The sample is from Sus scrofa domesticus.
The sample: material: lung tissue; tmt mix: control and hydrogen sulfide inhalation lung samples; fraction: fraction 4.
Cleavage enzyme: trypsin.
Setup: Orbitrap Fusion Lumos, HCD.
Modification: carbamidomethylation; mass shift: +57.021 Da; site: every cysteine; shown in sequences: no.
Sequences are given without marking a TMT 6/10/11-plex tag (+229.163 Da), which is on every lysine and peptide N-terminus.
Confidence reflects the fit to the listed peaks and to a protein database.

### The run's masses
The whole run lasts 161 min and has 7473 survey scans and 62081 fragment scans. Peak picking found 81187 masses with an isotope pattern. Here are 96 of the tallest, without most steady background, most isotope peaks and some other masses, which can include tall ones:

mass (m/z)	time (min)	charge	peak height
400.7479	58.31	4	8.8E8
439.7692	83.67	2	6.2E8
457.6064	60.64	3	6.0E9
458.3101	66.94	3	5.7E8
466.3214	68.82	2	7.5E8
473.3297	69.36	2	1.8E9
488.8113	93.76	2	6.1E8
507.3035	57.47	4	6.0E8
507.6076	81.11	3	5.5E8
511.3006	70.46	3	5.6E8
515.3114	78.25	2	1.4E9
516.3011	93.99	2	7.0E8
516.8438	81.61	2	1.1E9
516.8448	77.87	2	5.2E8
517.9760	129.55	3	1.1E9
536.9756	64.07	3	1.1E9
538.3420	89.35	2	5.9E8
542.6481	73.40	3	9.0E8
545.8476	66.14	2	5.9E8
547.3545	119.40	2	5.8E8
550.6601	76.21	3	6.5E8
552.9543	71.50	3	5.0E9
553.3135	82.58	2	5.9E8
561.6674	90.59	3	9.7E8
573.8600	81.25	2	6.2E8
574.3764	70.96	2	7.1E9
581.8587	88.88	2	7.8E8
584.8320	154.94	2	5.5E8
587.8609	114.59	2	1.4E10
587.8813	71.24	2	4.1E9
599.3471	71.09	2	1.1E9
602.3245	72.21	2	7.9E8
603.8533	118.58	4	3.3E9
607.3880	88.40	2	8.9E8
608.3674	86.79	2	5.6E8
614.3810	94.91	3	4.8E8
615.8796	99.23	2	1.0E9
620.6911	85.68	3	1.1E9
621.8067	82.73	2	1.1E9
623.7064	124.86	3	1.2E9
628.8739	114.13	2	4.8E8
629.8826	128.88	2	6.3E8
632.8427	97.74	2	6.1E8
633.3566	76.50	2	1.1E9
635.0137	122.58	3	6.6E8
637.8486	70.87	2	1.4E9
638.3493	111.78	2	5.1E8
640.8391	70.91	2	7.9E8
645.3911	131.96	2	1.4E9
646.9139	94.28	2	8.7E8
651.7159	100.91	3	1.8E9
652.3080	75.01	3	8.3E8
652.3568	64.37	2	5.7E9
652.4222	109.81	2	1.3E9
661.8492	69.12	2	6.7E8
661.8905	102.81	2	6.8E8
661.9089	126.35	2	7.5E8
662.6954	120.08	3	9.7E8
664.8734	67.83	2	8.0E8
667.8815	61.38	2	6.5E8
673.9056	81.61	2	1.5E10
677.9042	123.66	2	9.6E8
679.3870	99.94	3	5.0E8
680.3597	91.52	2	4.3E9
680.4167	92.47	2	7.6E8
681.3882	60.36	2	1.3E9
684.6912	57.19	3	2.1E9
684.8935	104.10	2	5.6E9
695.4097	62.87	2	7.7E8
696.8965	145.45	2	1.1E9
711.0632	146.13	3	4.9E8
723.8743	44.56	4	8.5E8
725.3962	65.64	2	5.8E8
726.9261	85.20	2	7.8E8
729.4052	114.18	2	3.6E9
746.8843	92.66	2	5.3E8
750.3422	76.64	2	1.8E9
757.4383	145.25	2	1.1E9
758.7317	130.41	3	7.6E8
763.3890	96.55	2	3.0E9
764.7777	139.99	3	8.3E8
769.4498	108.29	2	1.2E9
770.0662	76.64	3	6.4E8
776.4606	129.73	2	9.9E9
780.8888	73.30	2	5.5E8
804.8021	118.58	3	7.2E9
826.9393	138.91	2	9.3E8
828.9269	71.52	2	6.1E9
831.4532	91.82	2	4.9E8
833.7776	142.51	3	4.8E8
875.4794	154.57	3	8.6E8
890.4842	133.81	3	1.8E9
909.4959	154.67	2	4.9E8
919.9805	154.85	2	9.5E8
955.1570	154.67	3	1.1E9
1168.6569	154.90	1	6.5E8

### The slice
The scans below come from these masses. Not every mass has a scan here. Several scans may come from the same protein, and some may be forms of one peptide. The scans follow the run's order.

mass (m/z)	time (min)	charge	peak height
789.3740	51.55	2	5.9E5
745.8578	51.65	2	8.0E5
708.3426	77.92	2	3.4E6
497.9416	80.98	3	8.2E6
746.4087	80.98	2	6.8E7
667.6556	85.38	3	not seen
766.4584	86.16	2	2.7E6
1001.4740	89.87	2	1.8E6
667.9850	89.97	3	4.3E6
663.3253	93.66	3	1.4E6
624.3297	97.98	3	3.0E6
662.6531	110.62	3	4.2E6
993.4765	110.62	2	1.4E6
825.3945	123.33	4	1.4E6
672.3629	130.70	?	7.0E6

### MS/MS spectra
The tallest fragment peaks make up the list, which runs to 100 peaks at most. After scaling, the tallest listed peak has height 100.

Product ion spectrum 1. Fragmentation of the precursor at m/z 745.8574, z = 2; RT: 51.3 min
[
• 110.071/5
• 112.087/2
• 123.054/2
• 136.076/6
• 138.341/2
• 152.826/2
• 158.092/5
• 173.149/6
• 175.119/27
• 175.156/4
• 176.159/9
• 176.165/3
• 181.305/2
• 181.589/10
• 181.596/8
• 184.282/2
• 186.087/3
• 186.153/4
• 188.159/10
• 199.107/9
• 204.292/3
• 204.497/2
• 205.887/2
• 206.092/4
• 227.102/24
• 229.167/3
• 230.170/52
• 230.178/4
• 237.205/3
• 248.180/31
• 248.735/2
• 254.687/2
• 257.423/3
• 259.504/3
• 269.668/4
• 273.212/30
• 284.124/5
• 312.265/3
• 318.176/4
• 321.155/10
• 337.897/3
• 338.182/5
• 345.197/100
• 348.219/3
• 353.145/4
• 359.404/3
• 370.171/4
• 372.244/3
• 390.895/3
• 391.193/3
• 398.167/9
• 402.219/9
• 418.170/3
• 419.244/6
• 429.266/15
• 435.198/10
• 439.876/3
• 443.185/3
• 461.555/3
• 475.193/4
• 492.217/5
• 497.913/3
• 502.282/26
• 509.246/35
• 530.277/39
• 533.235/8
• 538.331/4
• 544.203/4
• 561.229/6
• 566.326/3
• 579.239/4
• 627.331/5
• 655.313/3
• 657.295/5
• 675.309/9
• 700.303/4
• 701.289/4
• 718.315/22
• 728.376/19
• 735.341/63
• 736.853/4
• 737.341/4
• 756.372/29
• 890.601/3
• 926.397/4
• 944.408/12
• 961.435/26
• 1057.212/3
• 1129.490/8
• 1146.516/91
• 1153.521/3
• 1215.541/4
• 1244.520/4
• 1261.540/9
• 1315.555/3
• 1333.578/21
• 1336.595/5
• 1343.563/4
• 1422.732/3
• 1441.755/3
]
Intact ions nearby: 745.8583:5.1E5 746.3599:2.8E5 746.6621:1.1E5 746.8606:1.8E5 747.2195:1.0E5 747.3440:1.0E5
Peptide call: N(+0.98)GQPEPEGNYR
Match confidence: 99%
Source protein: a variant or close relative of IgG heavy chain (IGHG, L8B0V6)
Explained peaks: 175.12: y(1) +R; 338.18: y(2) +Y; 509.25: y(4) +GN; 735.34: y(6) +PE; 961.44: y(8) +PE; 1146.52: y(10) +GQ; 345.20: b(1) +N(+0.98); 402.22: b(2) +G; 530.28: b(3) +Q; 627.33: b(4) +P; 756.37: b(5) +E; 1153.52: b(9); 158.09: y(1)-17; 321.16: y(2)-17; 435.20: y(3)-17; 492.22: y(4)-17; 718.32: y(6)-17; 944.41: y(8)-17; 1129.49: y(10)-17; 502.28: a(3); 728.38: a(5); 736.85: precursor-18(2+); 737.34: precursor-17(2+); 186.09: internal GQ; 199.11: internal PE-28; 227.10: internal PE; 284.12: internal PEG; 398.17: internal PEGN; 561.23: internal PEGNY; 112.09: imm. R-17; 136.08: imm. Y; 230.17: tag ion

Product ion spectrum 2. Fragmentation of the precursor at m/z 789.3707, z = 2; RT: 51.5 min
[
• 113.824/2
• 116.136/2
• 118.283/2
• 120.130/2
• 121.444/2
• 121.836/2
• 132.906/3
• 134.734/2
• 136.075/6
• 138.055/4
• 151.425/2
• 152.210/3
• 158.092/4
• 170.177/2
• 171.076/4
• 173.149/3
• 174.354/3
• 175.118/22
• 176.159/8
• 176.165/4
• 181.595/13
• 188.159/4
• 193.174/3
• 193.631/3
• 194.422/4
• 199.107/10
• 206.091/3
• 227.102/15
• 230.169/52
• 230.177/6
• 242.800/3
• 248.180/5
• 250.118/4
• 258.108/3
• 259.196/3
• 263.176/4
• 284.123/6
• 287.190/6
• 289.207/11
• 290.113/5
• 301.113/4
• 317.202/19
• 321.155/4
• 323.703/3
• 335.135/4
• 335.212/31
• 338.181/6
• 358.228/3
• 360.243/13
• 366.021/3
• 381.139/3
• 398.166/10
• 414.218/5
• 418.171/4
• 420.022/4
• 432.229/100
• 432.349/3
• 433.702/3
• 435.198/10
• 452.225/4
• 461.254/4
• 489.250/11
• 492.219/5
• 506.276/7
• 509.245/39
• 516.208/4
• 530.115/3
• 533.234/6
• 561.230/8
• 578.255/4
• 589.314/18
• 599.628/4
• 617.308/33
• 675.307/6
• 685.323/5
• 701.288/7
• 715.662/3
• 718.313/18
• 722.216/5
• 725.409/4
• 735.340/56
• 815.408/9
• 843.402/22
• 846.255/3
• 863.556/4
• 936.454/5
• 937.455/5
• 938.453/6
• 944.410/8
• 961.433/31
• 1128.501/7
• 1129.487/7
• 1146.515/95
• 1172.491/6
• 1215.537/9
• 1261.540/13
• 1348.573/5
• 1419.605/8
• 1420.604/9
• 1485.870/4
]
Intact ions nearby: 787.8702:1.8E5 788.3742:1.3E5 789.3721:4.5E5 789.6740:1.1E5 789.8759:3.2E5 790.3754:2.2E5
Compared with scan 1, this peptide measures about 87.03 Da heavier. Shared peaks include that scan's y(1), y(2), y(4), y(6), y(8) and y(10). Moved by the same mass: scan 1's b(1) to 432.23 (b(2) here), b(2) to 489.25 (b(3) here), b(3) to 617.31 (b(4) here), b(5) to 843.40 (b(6) here).
Peptide call: SN(+0.98)GQPEPEGNYR
Match confidence: 99%
Source protein: a variant or close relative of IgG heavy chain (IGHG, L8B0V6)
Explained peaks: 175.12: y(1) +R; 338.18: y(2) +Y; 452.23: y(3) +N; 509.25: y(4) +G; 735.34: y(6) +PE; 961.43: y(8) +PE; 1146.52: y(10) +GQ; 1261.54: y(11) +N(+0.98); 317.20: b(1) +S; 432.23: b(2) +N(+0.98); 489.25: b(3) +G; 617.31: b(4) +Q; 843.40: b(6) +PE; 158.09: y(1)-17; 321.16: y(2)-17; 435.20: y(3)-17; 492.22: y(4)-17; 718.31: y(6)-17; 944.41: y(8)-17; 1128.50: y(10)-18; 1129.49: y(10)-17; 414.22: b(2)-18; 289.21: a(1); 461.25: a(3); 589.31: a(4); 815.41: a(6); 199.11: internal PE-28; 227.10: internal PE; 284.12: internal PEG; 301.11: internal N(+0.98)GQ; 335.14: internal GNY; 398.17: internal N(+0.98)GQP; 561.23: internal PEGNY; 136.08: imm. Y; 230.17: tag ion

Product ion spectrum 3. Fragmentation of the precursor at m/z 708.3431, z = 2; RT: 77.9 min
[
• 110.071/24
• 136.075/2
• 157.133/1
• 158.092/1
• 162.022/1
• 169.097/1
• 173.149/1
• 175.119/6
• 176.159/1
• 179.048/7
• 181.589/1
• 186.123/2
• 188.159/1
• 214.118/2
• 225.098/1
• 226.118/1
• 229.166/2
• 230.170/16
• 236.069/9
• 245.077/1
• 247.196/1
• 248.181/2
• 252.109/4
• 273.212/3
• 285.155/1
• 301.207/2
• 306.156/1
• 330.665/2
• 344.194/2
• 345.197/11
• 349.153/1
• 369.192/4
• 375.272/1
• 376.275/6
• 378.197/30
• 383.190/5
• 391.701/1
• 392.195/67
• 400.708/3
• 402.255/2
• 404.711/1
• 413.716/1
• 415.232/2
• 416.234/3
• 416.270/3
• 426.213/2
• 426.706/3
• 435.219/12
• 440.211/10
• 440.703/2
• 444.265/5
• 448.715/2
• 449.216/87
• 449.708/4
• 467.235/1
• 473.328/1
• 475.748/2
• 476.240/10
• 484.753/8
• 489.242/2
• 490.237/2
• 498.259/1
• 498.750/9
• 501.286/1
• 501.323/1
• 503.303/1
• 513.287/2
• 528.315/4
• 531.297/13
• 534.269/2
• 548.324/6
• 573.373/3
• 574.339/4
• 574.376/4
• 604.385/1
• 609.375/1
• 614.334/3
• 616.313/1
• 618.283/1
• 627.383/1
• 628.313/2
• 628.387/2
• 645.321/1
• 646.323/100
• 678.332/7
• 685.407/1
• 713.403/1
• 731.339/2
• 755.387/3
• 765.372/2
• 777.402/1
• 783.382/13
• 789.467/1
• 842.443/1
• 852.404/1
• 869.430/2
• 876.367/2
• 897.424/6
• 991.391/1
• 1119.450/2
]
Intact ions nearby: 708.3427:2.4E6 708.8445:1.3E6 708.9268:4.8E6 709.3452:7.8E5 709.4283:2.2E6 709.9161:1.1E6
Peptide call: DVSDHNVALGC
Match confidence: 99%
Source protein: a variant or close relative of IgG heavy chain (IGHG, L8B0V6)
Explained peaks: 179.05: y(1) +C; 236.07: y(2) +G; 349.15: y(3) +L; 345.20: b(1) +D; 444.27: b(2) +V; 531.30: b(3) +S; 646.32: b(4) +D; 783.38: b(5) +H; 392.20: b(5)(2+); 897.42: b(6) +N; 449.22: b(6)(2+); 498.75: b(7)(2+) +V; 534.27: b(8)(2+) +A; 513.29: b(3)-18; 628.31: b(4)-18; 765.37: b(5)-18; 383.19: b(5)-18(2+); 440.21: b(6)-18(2+); 440.70: b(6)-17(2+); 490.24: b(7)-17(2+); 416.27: a(2); 503.30: a(3); 755.39: a(5); 869.43: a(6); 186.12: internal NV-28; 214.12: internal NV; 252.11: internal HN; 285.16: internal NVA; 110.07: imm. H; 230.17: tag ion

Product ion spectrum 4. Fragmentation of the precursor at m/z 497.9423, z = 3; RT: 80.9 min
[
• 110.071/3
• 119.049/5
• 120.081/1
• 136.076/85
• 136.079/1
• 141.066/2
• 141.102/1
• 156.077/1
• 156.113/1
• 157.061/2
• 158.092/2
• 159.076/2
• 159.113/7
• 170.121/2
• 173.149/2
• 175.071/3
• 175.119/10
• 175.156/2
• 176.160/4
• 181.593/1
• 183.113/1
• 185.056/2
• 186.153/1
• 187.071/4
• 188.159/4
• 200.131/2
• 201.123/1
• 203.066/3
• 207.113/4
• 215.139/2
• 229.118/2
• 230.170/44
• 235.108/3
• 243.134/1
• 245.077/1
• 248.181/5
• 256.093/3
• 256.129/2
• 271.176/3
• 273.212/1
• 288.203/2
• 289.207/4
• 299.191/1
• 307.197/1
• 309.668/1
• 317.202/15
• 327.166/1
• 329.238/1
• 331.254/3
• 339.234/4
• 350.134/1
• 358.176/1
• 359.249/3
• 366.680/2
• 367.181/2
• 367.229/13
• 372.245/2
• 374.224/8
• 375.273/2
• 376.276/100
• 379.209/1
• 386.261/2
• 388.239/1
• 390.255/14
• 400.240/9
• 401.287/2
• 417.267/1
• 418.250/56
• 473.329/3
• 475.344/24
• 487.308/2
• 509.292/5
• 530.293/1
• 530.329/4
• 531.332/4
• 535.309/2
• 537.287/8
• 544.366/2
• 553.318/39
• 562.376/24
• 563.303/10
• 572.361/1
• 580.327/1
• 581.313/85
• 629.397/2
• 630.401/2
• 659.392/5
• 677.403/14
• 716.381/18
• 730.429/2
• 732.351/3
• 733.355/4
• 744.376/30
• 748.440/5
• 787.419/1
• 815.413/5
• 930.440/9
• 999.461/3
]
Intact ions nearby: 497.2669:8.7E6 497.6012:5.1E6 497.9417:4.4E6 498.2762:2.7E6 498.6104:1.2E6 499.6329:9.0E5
Peptide call: STYYADSVK
Match confidence: 99%
Source protein: a variant or close relative of IgG heavy chain (IGHG, L8B0V6)
Explained peaks: 376.28: y(1) +K; 475.34: y(2) +V; 562.38: y(3) +S; 677.40: y(4) +D; 748.44: y(5) +A; 317.20: b(1) +S; 418.25: b(2) +T; 581.31: b(3) +Y; 744.38: b(4) +Y; 815.41: b(5) +A; 930.44: b(6) +D; 359.25: y(1)-17; 544.37: y(3)-18; 659.39: y(4)-18; 730.43: y(5)-18; 400.24: b(2)-18; 563.30: b(3)-18; 999.46: b(7)-18; 289.21: a(1); 390.26: a(2); 553.32: a(3); 716.38: a(4); 787.42: a(5); 159.08: internal AD-28; 175.07: internal DS-28; 185.06: internal DS-18; 187.07: internal AD; 203.07: internal DS; 207.11: internal YA-28; 235.11: internal YA; 350.13: internal YAD; 136.08: imm. Y; 230.17: tag ion

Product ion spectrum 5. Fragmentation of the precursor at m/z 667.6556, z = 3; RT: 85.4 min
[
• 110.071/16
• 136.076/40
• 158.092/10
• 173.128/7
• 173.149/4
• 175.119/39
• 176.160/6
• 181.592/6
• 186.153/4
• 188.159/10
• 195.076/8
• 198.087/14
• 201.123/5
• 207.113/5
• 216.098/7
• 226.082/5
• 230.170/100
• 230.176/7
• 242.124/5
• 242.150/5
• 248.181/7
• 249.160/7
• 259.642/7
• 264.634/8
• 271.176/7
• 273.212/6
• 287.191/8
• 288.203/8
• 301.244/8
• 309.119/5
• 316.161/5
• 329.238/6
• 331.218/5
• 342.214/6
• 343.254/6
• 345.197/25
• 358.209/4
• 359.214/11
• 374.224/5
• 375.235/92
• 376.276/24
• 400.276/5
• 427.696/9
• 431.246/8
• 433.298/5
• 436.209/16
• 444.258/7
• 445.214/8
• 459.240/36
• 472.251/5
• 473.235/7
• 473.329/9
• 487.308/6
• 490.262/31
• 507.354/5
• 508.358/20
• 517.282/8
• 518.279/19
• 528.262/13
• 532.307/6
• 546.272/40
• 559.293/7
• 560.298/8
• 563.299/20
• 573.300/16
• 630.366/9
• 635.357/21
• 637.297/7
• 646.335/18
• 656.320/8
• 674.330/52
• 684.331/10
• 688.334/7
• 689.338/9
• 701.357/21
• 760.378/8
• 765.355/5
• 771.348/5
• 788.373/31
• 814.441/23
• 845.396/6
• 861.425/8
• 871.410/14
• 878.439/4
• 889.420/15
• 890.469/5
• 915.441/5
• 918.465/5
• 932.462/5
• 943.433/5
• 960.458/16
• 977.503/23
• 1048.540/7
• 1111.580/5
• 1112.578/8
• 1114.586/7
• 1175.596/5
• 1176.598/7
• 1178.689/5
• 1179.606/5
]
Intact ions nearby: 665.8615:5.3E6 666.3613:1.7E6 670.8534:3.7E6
Peptide call: DNSQNTAYLQM(+15.99)N(+0.98)SLR
Match confidence: 99%
Source protein: a variant or close relative of IgG heavy chain (IGHG, L8B0V6)
Explained peaks: 175.12: y(1) +R; 288.20: y(2) +L; 375.24: y(3) +S; 490.26: y(4) +N(+0.98); 637.30: y(5) +M(+15.99); 765.36: y(6) +Q; 878.44: y(7) +L; 345.20: b(1) +D; 459.24: b(2) +N; 546.27: b(3) +S; 674.33: b(4) +Q; 788.37: b(5) +N; 889.42: b(6) +T; 960.46: b(7) +A; 158.09: y(1)-17; 271.18: y(2)-17; 358.21: y(3)-17; 472.25: y(4)-18; 473.24: y(4)-17; 573.30: y(5)-64; 701.36: y(6)-64; 814.44: y(7)-64; 977.50: y(8)-64; 1048.54: y(9)-64; 528.26: b(3)-18; 656.32: b(4)-18; 771.35: b(5)-17; 871.41: b(6)-18; 943.43: b(7)-17; 431.25: a(2); 518.28: a(3); 646.34: a(4); 760.38: a(5); 861.43: a(6); 932.46: a(7); 173.13: internal SL-28; 198.09: internal SQ-18; 201.12: internal SL; 216.10: internal SQ; 242.15: internal LQ; 136.08: imm. Y; 230.17: tag ion

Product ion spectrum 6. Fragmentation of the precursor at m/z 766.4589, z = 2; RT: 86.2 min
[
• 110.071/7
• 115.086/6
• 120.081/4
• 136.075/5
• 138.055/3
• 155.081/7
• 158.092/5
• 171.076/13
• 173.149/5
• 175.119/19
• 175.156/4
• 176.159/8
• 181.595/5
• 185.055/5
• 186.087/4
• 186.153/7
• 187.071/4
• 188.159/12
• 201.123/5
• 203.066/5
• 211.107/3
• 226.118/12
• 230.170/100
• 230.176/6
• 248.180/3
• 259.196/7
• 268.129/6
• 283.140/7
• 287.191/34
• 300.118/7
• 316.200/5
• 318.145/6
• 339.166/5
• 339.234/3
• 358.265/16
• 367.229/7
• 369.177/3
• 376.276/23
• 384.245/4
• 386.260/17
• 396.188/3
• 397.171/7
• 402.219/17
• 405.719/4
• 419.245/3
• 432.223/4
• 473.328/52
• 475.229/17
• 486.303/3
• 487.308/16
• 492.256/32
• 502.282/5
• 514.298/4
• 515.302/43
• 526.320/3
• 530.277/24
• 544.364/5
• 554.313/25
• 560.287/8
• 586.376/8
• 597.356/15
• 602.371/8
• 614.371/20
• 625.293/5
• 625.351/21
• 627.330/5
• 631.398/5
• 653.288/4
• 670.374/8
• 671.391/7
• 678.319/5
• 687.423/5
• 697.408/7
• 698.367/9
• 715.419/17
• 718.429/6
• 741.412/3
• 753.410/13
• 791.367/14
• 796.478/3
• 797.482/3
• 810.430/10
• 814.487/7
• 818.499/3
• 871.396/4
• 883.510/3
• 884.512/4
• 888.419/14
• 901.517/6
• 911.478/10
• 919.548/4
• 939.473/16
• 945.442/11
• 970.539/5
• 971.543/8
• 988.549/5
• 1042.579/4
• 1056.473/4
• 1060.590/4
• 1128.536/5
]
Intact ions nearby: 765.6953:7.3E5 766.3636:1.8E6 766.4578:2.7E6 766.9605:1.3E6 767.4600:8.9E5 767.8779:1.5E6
Peptide call: GVEVTVSSAPK
Match confidence: 99%
Source protein: a variant or close relative of IgG heavy chain (IGHG, L8B0V6)
Explained peaks: 376.28: y(1) +K; 473.33: y(2) +P; 544.36: y(3) +A; 631.40: y(4) +S; 718.43: y(5) +S; 287.19: b(1) +G; 386.26: b(2) +V; 515.30: b(3) +E; 614.37: b(4) +V; 715.42: b(5) +T; 814.49: b(6) +V; 901.52: b(7) +S; 988.55: b(8) +S; 697.41: b(5)-18; 796.48: b(6)-18; 883.51: b(7)-18; 970.54: b(8)-18; 259.20: a(1); 358.27: a(2); 487.31: a(3); 586.38: a(4); 687.42: a(5); 230.17: tag ion

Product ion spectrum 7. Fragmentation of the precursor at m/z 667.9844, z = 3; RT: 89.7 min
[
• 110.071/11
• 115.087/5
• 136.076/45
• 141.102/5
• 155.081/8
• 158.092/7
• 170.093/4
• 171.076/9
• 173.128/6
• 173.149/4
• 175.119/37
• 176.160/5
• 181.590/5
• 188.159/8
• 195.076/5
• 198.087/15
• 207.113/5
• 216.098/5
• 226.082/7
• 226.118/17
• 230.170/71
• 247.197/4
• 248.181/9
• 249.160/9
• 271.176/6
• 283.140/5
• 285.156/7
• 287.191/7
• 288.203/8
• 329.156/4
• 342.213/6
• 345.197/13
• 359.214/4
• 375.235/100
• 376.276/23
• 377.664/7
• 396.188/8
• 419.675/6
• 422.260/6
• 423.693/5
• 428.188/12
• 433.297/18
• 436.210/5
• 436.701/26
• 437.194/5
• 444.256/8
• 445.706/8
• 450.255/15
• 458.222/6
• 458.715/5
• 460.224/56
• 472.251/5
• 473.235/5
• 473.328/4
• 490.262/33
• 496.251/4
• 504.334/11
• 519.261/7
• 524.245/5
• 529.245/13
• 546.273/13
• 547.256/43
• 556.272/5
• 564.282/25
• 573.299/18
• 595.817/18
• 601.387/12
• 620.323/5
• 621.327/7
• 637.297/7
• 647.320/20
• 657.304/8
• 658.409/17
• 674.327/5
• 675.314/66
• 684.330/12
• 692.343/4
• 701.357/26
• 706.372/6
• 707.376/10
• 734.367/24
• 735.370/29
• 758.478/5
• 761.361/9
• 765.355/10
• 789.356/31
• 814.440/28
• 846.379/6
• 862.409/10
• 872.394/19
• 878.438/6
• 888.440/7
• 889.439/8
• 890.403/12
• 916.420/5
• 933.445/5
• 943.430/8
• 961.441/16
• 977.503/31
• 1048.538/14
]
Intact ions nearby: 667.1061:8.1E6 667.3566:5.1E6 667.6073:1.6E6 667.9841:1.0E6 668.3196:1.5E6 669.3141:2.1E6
Peptide call: DDSQNTAYLQM(+15.99)DSLR
Match confidence: 99%
Source protein: a variant or close relative of IgG heavy chain (IGHG, L8B0V6)
Explained peaks: 175.12: y(1) +R; 288.20: y(2) +L; 375.24: y(3) +S; 490.26: y(4) +D; 637.30: y(5) +M(+15.99); 765.36: y(6) +Q; 878.44: y(7) +L; 345.20: b(1) +D; 460.22: b(2) +D; 547.26: b(3) +S; 675.31: b(4) +Q; 789.36: b(5) +N; 890.40: b(6) +T; 961.44: b(7) +A; 158.09: y(1)-17; 271.18: y(2)-17; 472.25: y(4)-18; 473.24: y(4)-17; 573.30: y(5)-64; 701.36: y(6)-64; 814.44: y(7)-64; 977.50: y(8)-64; 1048.54: y(9)-64; 529.25: b(3)-18; 657.30: b(4)-18; 872.39: b(6)-18; 943.43: b(7)-18; 519.26: a(3); 647.32: a(4); 761.36: a(5); 862.41: a(6); 933.45: a(7); 198.09: internal SQ-18; 216.10: internal SQ; 136.08: imm. Y; 230.17: tag ion

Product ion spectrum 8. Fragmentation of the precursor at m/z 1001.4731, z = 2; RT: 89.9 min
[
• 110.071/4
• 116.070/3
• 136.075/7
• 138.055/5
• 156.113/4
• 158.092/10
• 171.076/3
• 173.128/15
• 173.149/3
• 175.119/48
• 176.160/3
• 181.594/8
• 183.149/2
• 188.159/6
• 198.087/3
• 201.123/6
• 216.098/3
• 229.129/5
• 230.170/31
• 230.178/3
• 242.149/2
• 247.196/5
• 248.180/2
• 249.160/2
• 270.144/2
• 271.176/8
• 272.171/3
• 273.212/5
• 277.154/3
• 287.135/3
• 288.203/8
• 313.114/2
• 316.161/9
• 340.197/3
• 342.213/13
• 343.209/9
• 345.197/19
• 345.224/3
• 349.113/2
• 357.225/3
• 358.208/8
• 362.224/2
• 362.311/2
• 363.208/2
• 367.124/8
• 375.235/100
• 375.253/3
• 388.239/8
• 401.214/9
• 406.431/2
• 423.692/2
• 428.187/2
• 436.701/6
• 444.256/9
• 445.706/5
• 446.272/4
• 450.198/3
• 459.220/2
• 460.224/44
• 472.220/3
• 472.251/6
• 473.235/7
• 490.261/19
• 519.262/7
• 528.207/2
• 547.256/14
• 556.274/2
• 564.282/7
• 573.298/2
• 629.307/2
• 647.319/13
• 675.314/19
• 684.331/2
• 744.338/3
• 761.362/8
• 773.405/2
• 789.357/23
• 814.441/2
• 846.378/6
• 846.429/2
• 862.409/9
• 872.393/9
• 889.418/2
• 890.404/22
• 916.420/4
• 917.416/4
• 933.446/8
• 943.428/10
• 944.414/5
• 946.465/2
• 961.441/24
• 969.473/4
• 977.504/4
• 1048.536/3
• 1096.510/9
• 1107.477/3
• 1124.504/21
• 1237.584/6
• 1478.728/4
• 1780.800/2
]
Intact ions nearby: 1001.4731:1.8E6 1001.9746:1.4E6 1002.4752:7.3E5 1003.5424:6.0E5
The same neutral mass as scan 7, at another charge and at about the same time. Recurring here: scan 7's b(4), b(5), b(6), b(7), y(1), y(2), y(3) and y(4).
Peptide call: DDSQNTAYLQM(+15.99)DSLR
Match confidence: 99%
Source protein: a variant or close relative of IgG heavy chain (IGHG, L8B0V6)
Explained peaks: 175.12: y(1) +R; 288.20: y(2) +L; 375.24: y(3) +S; 490.26: y(4) +D; 345.20: b(1) +D; 460.22: b(2) +D; 547.26: b(3) +S; 675.31: b(4) +Q; 789.36: b(5) +N; 890.40: b(6) +T; 961.44: b(7) +A; 1124.50: b(8) +Y; 1237.58: b(9) +L; 158.09: y(1)-17; 271.18: y(2)-17; 357.23: y(3)-18; 358.21: y(3)-17; 472.25: y(4)-18; 473.24: y(4)-17; 573.30: y(5)-64; 814.44: y(7)-64; 977.50: y(8)-64; 1048.54: y(9)-64; 1478.73: y(13)-64; 872.39: b(6)-18; 943.43: b(7)-18; 944.41: b(7)-17; 1107.48: b(8)-17; 519.26: a(3); 647.32: a(4); 761.36: a(5); 862.41: a(6); 933.45: a(7); 1096.51: a(8); 969.47: precursor-64(2+); 173.13: internal SL-28; 198.09: internal SQ-18; 201.12: internal SL; 216.10: internal SQ; 242.15: internal LQ; 249.16: internal YL-28; 277.15: internal YL; 287.14: internal NTA; 450.20: internal NTAY; 136.08: imm. Y; 230.17: tag ion

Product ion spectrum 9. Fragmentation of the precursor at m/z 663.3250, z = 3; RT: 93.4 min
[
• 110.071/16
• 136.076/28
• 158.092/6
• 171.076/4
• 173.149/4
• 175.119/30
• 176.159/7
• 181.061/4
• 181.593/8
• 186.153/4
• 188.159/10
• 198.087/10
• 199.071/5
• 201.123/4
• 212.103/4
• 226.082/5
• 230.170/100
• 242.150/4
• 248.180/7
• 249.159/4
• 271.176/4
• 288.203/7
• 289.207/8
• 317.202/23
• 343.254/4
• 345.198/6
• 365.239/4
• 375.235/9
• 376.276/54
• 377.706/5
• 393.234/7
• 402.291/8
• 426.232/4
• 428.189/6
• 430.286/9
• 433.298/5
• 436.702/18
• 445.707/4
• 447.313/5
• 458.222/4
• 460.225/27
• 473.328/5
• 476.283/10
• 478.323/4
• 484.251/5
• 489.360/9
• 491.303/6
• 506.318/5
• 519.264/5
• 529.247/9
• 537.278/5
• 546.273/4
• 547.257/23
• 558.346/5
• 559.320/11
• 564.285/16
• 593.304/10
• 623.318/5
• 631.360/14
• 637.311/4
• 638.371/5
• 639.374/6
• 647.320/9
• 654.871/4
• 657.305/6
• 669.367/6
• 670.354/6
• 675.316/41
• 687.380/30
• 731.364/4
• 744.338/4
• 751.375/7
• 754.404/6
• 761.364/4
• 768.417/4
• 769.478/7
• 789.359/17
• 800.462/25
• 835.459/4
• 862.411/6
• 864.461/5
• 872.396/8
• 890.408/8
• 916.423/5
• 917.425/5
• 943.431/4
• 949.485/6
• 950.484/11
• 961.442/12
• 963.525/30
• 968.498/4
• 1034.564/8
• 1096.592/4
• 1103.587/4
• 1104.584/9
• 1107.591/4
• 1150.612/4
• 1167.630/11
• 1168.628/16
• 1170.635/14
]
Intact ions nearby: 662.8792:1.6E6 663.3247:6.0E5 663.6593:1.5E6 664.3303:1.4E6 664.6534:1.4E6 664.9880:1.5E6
Peptide call: DDSQNTAYLQM(+15.99)TSLR
Match confidence: 99%
Source protein: a variant or close relative of IgG heavy chain (IGHG, L8B0V6)
Explained peaks: 175.12: y(1) +R; 288.20: y(2) +L; 375.24: y(3) +S; 476.28: y(4) +T; 623.32: y(5) +M(+15.99); 751.38: y(6) +Q; 864.46: y(7) +L; 345.20: b(1) +D; 460.23: b(2) +D; 547.26: b(3) +S; 675.32: b(4) +Q; 789.36: b(5) +N; 890.41: b(6) +T; 961.44: b(7) +A; 158.09: y(1)-17; 271.18: y(2)-17; 559.32: y(5)-64; 687.38: y(6)-64; 800.46: y(7)-64; 963.53: y(8)-64; 1034.56: y(9)-64; 529.25: b(3)-18; 657.31: b(4)-18; 872.40: b(6)-18; 943.43: b(7)-18; 317.20: a(1); 519.26: a(3); 647.32: a(4); 761.36: a(5); 862.41: a(6); 136.08: imm. Y; 230.17: tag ion

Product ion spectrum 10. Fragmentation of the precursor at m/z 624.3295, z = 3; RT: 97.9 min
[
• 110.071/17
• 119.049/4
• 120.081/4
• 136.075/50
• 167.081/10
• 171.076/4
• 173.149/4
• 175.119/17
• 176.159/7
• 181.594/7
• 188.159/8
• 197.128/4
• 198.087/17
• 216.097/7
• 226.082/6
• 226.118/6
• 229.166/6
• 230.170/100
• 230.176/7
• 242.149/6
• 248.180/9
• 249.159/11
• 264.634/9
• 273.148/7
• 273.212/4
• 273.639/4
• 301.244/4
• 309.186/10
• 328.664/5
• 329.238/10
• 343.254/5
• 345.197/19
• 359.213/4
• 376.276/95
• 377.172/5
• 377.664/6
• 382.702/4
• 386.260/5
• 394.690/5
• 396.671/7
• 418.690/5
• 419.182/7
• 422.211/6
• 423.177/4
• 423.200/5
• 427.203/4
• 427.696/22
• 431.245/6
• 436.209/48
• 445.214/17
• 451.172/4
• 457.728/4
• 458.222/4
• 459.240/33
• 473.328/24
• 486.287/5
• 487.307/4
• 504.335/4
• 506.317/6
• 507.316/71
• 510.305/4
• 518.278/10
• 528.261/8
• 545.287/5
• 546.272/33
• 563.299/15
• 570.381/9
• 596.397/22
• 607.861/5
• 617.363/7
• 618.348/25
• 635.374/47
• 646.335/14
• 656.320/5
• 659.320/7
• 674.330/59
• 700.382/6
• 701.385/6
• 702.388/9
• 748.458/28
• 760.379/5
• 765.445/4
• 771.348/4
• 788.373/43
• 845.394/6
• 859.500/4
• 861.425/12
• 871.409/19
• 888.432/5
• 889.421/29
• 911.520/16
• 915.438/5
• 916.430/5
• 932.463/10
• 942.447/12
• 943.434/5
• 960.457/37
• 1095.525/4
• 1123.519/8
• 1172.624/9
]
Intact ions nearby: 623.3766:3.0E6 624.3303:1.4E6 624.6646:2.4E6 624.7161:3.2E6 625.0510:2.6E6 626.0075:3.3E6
Peptide call: DNSQNTAFLQM(+15.99)K
Match confidence: 95%
Source protein: IgG heavy chain (IGHG, L8B0V6)
Explained peaks: 376.28: y(1) +K; 911.52: y(5); 345.20: b(1) +D; 459.24: b(2) +N; 546.27: b(3) +S; 674.33: b(4) +Q; 788.37: b(5) +N; 889.42: b(6) +T; 960.46: b(7) +A; 528.26: b(3)-18; 656.32: b(4)-18; 771.35: b(5)-17; 871.41: b(6)-18; 942.45: b(7)-18; 943.43: b(7)-17; 431.25: a(2); 518.28: a(3); 646.34: a(4); 760.38: a(5); 861.43: a(6); 932.46: a(7); 120.08: imm. F; 230.17: tag ion

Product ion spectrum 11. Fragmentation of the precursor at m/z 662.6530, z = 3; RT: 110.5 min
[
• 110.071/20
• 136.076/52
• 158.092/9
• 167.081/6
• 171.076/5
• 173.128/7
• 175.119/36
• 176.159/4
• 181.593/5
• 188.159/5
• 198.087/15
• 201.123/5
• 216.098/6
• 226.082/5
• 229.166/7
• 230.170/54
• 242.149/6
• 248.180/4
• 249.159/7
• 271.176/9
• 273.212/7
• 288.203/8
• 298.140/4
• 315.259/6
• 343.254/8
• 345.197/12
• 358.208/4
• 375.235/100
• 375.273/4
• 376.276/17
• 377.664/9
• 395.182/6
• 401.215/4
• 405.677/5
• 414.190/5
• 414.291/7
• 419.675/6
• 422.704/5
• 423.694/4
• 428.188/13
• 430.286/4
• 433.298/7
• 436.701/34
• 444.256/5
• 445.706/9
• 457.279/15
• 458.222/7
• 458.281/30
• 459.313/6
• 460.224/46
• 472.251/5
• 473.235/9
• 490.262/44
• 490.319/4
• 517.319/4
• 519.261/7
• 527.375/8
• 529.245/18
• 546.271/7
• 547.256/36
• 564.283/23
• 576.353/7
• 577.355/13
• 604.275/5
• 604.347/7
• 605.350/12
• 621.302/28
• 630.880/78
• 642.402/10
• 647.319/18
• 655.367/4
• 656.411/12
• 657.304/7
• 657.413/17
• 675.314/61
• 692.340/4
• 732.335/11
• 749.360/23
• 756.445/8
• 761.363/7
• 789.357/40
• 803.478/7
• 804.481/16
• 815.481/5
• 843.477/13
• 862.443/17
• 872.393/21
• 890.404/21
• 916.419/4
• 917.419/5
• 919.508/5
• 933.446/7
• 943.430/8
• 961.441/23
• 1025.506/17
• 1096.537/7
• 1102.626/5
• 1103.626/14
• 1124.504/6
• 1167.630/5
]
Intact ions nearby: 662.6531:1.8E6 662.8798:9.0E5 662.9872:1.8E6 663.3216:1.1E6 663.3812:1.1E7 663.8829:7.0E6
Against scan 7, this peptide measures about 15.99 Da lighter. Recurring here: scan 7's b(4), b(5), b(6), b(7), y(1), y(2), y(3) and y(4). Shifted by that mass: scan 7's y(5) to 621.30, y(6) to 749.36, y(7) to 862.44.
Peptide call: DDSQNTAYLQMDSLR
Match confidence: 99%
Source protein: a variant or close relative of IgG heavy chain (IGHG, L8B0V6)
Explained peaks: 175.12: y(1) +R; 288.20: y(2) +L; 375.24: y(3) +S; 490.26: y(4) +D; 621.30: y(5) +M; 749.36: y(6) +Q; 862.44: y(7) +L; 1025.51: y(8) +Y; 1096.54: y(9) +A; 345.20: b(1) +D; 460.22: b(2) +D; 547.26: b(3) +S; 675.31: b(4) +Q; 789.36: b(5) +N; 890.40: b(6) +T; 961.44: b(7) +A; 1124.50: b(8) +Y; 158.09: y(1)-17; 271.18: y(2)-17; 358.21: y(3)-17; 472.25: y(4)-18; 473.24: y(4)-17; 604.28: y(5)-17; 732.34: y(6)-17; 647.32: y(11)-18(2+); 529.25: b(3)-18; 657.30: b(4)-18; 872.39: b(6)-18; 943.43: b(7)-18; 519.26: a(3); 761.36: a(5); 933.45: a(7); 173.13: internal SL-28; 198.09: internal SQ-18; 201.12: internal SL; 216.10: internal SQ; 242.15: internal LQ; 136.08: imm. Y; 230.17: tag ion

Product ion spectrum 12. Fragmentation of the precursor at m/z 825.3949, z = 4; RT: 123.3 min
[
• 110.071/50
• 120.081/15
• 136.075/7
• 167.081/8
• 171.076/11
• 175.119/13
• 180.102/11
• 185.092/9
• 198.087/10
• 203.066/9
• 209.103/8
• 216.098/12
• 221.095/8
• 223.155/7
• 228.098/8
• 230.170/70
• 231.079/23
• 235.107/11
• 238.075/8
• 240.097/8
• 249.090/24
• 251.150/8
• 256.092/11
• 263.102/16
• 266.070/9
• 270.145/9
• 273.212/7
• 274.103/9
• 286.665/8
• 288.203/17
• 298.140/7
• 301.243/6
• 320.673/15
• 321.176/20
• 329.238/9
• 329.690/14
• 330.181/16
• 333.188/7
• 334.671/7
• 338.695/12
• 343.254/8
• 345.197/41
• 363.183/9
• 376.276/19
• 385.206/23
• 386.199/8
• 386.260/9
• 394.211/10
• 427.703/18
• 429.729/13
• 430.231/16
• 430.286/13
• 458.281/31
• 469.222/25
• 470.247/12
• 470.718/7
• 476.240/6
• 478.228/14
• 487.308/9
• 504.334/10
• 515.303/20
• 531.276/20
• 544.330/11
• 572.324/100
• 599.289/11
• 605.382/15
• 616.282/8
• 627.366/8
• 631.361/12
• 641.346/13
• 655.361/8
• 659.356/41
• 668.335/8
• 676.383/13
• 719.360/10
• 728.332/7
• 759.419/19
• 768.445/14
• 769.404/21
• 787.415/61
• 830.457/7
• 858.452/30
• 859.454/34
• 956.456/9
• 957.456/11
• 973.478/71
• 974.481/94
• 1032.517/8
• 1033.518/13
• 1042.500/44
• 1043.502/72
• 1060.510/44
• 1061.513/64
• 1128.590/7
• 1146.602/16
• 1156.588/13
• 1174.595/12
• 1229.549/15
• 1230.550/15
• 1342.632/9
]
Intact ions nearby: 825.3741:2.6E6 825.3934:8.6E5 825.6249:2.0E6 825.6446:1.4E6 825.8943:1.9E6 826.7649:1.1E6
Peptide call: WDHGETFECAVMHEALHNHYTQK
Match confidence: 90%
Source protein: a variant or close relative of IgG heavy chain (IGHG, L8B0V6)
Explained peaks: 376.28: y(1) +K; 504.33: y(2) +Q; 605.38: y(3) +T; 768.45: y(4) +Y; 531.28: b(2) +WD; 668.34: b(3) +H; 334.67: b(3)(2+); 363.18: b(4)(2+) +G; 427.70: b(5)(2+) +E; 478.23: b(6)(2+) +T; 616.28: b(8)(2+) +FE; 487.31: y(2)-17; 469.22: b(6)-18(2+); 110.07: imm. H; 120.08: imm. F; 136.08: imm. Y; 230.17: tag ion
Likely also present: VGEGM(+15.99)NM(+15.99)GSDFDVFAHITNNTAEEHTGR [z=4] - 175.12: y(1); 333.19: y(3); 386.26: b(2); 470.25: y(4); 515.30: b(3); 572.32: b(4); 599.29: y(5); 719.36: b(5); 728.33: y(6); 1229.55: y(11); 1342.63: y(12)

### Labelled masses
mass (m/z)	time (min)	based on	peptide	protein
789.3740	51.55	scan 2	SN(+0.98)GQPEPEGNYR	a variant or close relative of IGHG
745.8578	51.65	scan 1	N(+0.98)GQPEPEGNYR	a variant or close relative of IGHG
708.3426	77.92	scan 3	DVSDHNVALGC	a variant or close relative of IGHG
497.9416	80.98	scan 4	STYYADSVK	a variant or close relative of IGHG
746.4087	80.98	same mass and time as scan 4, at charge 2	STYYADSVK	a variant or close relative of IGHG
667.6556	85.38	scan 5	DNSQNTAYLQM(+15.99)N(+0.98)SLR	a variant or close relative of IGHG
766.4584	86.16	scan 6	GVEVTVSSAPK	a variant or close relative of IGHG
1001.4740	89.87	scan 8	DDSQNTAYLQM(+15.99)DSLR	a variant or close relative of IGHG
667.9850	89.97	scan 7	DDSQNTAYLQM(+15.99)DSLR	a variant or close relative of IGHG
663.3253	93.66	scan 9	DDSQNTAYLQM(+15.99)TSLR	a variant or close relative of IGHG
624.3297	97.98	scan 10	DNSQNTAFLQM(+15.99)K	IGHG
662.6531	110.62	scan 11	DDSQNTAYLQMDSLR	a variant or close relative of IGHG
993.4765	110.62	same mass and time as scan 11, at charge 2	DDSQNTAYLQMDSLR	a variant or close relative of IGHG
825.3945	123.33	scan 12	WDHGETFECAVMHEALHNHYTQK	a variant or close relative of IGHG
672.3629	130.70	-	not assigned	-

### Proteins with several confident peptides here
- Scans 1, 2, 3, 4, 5, 6, 7, 8, 9, 10, 11 and 12: 10 peptides of IgG heavy chain (IGHG, L8B0V6) or of its close relatives.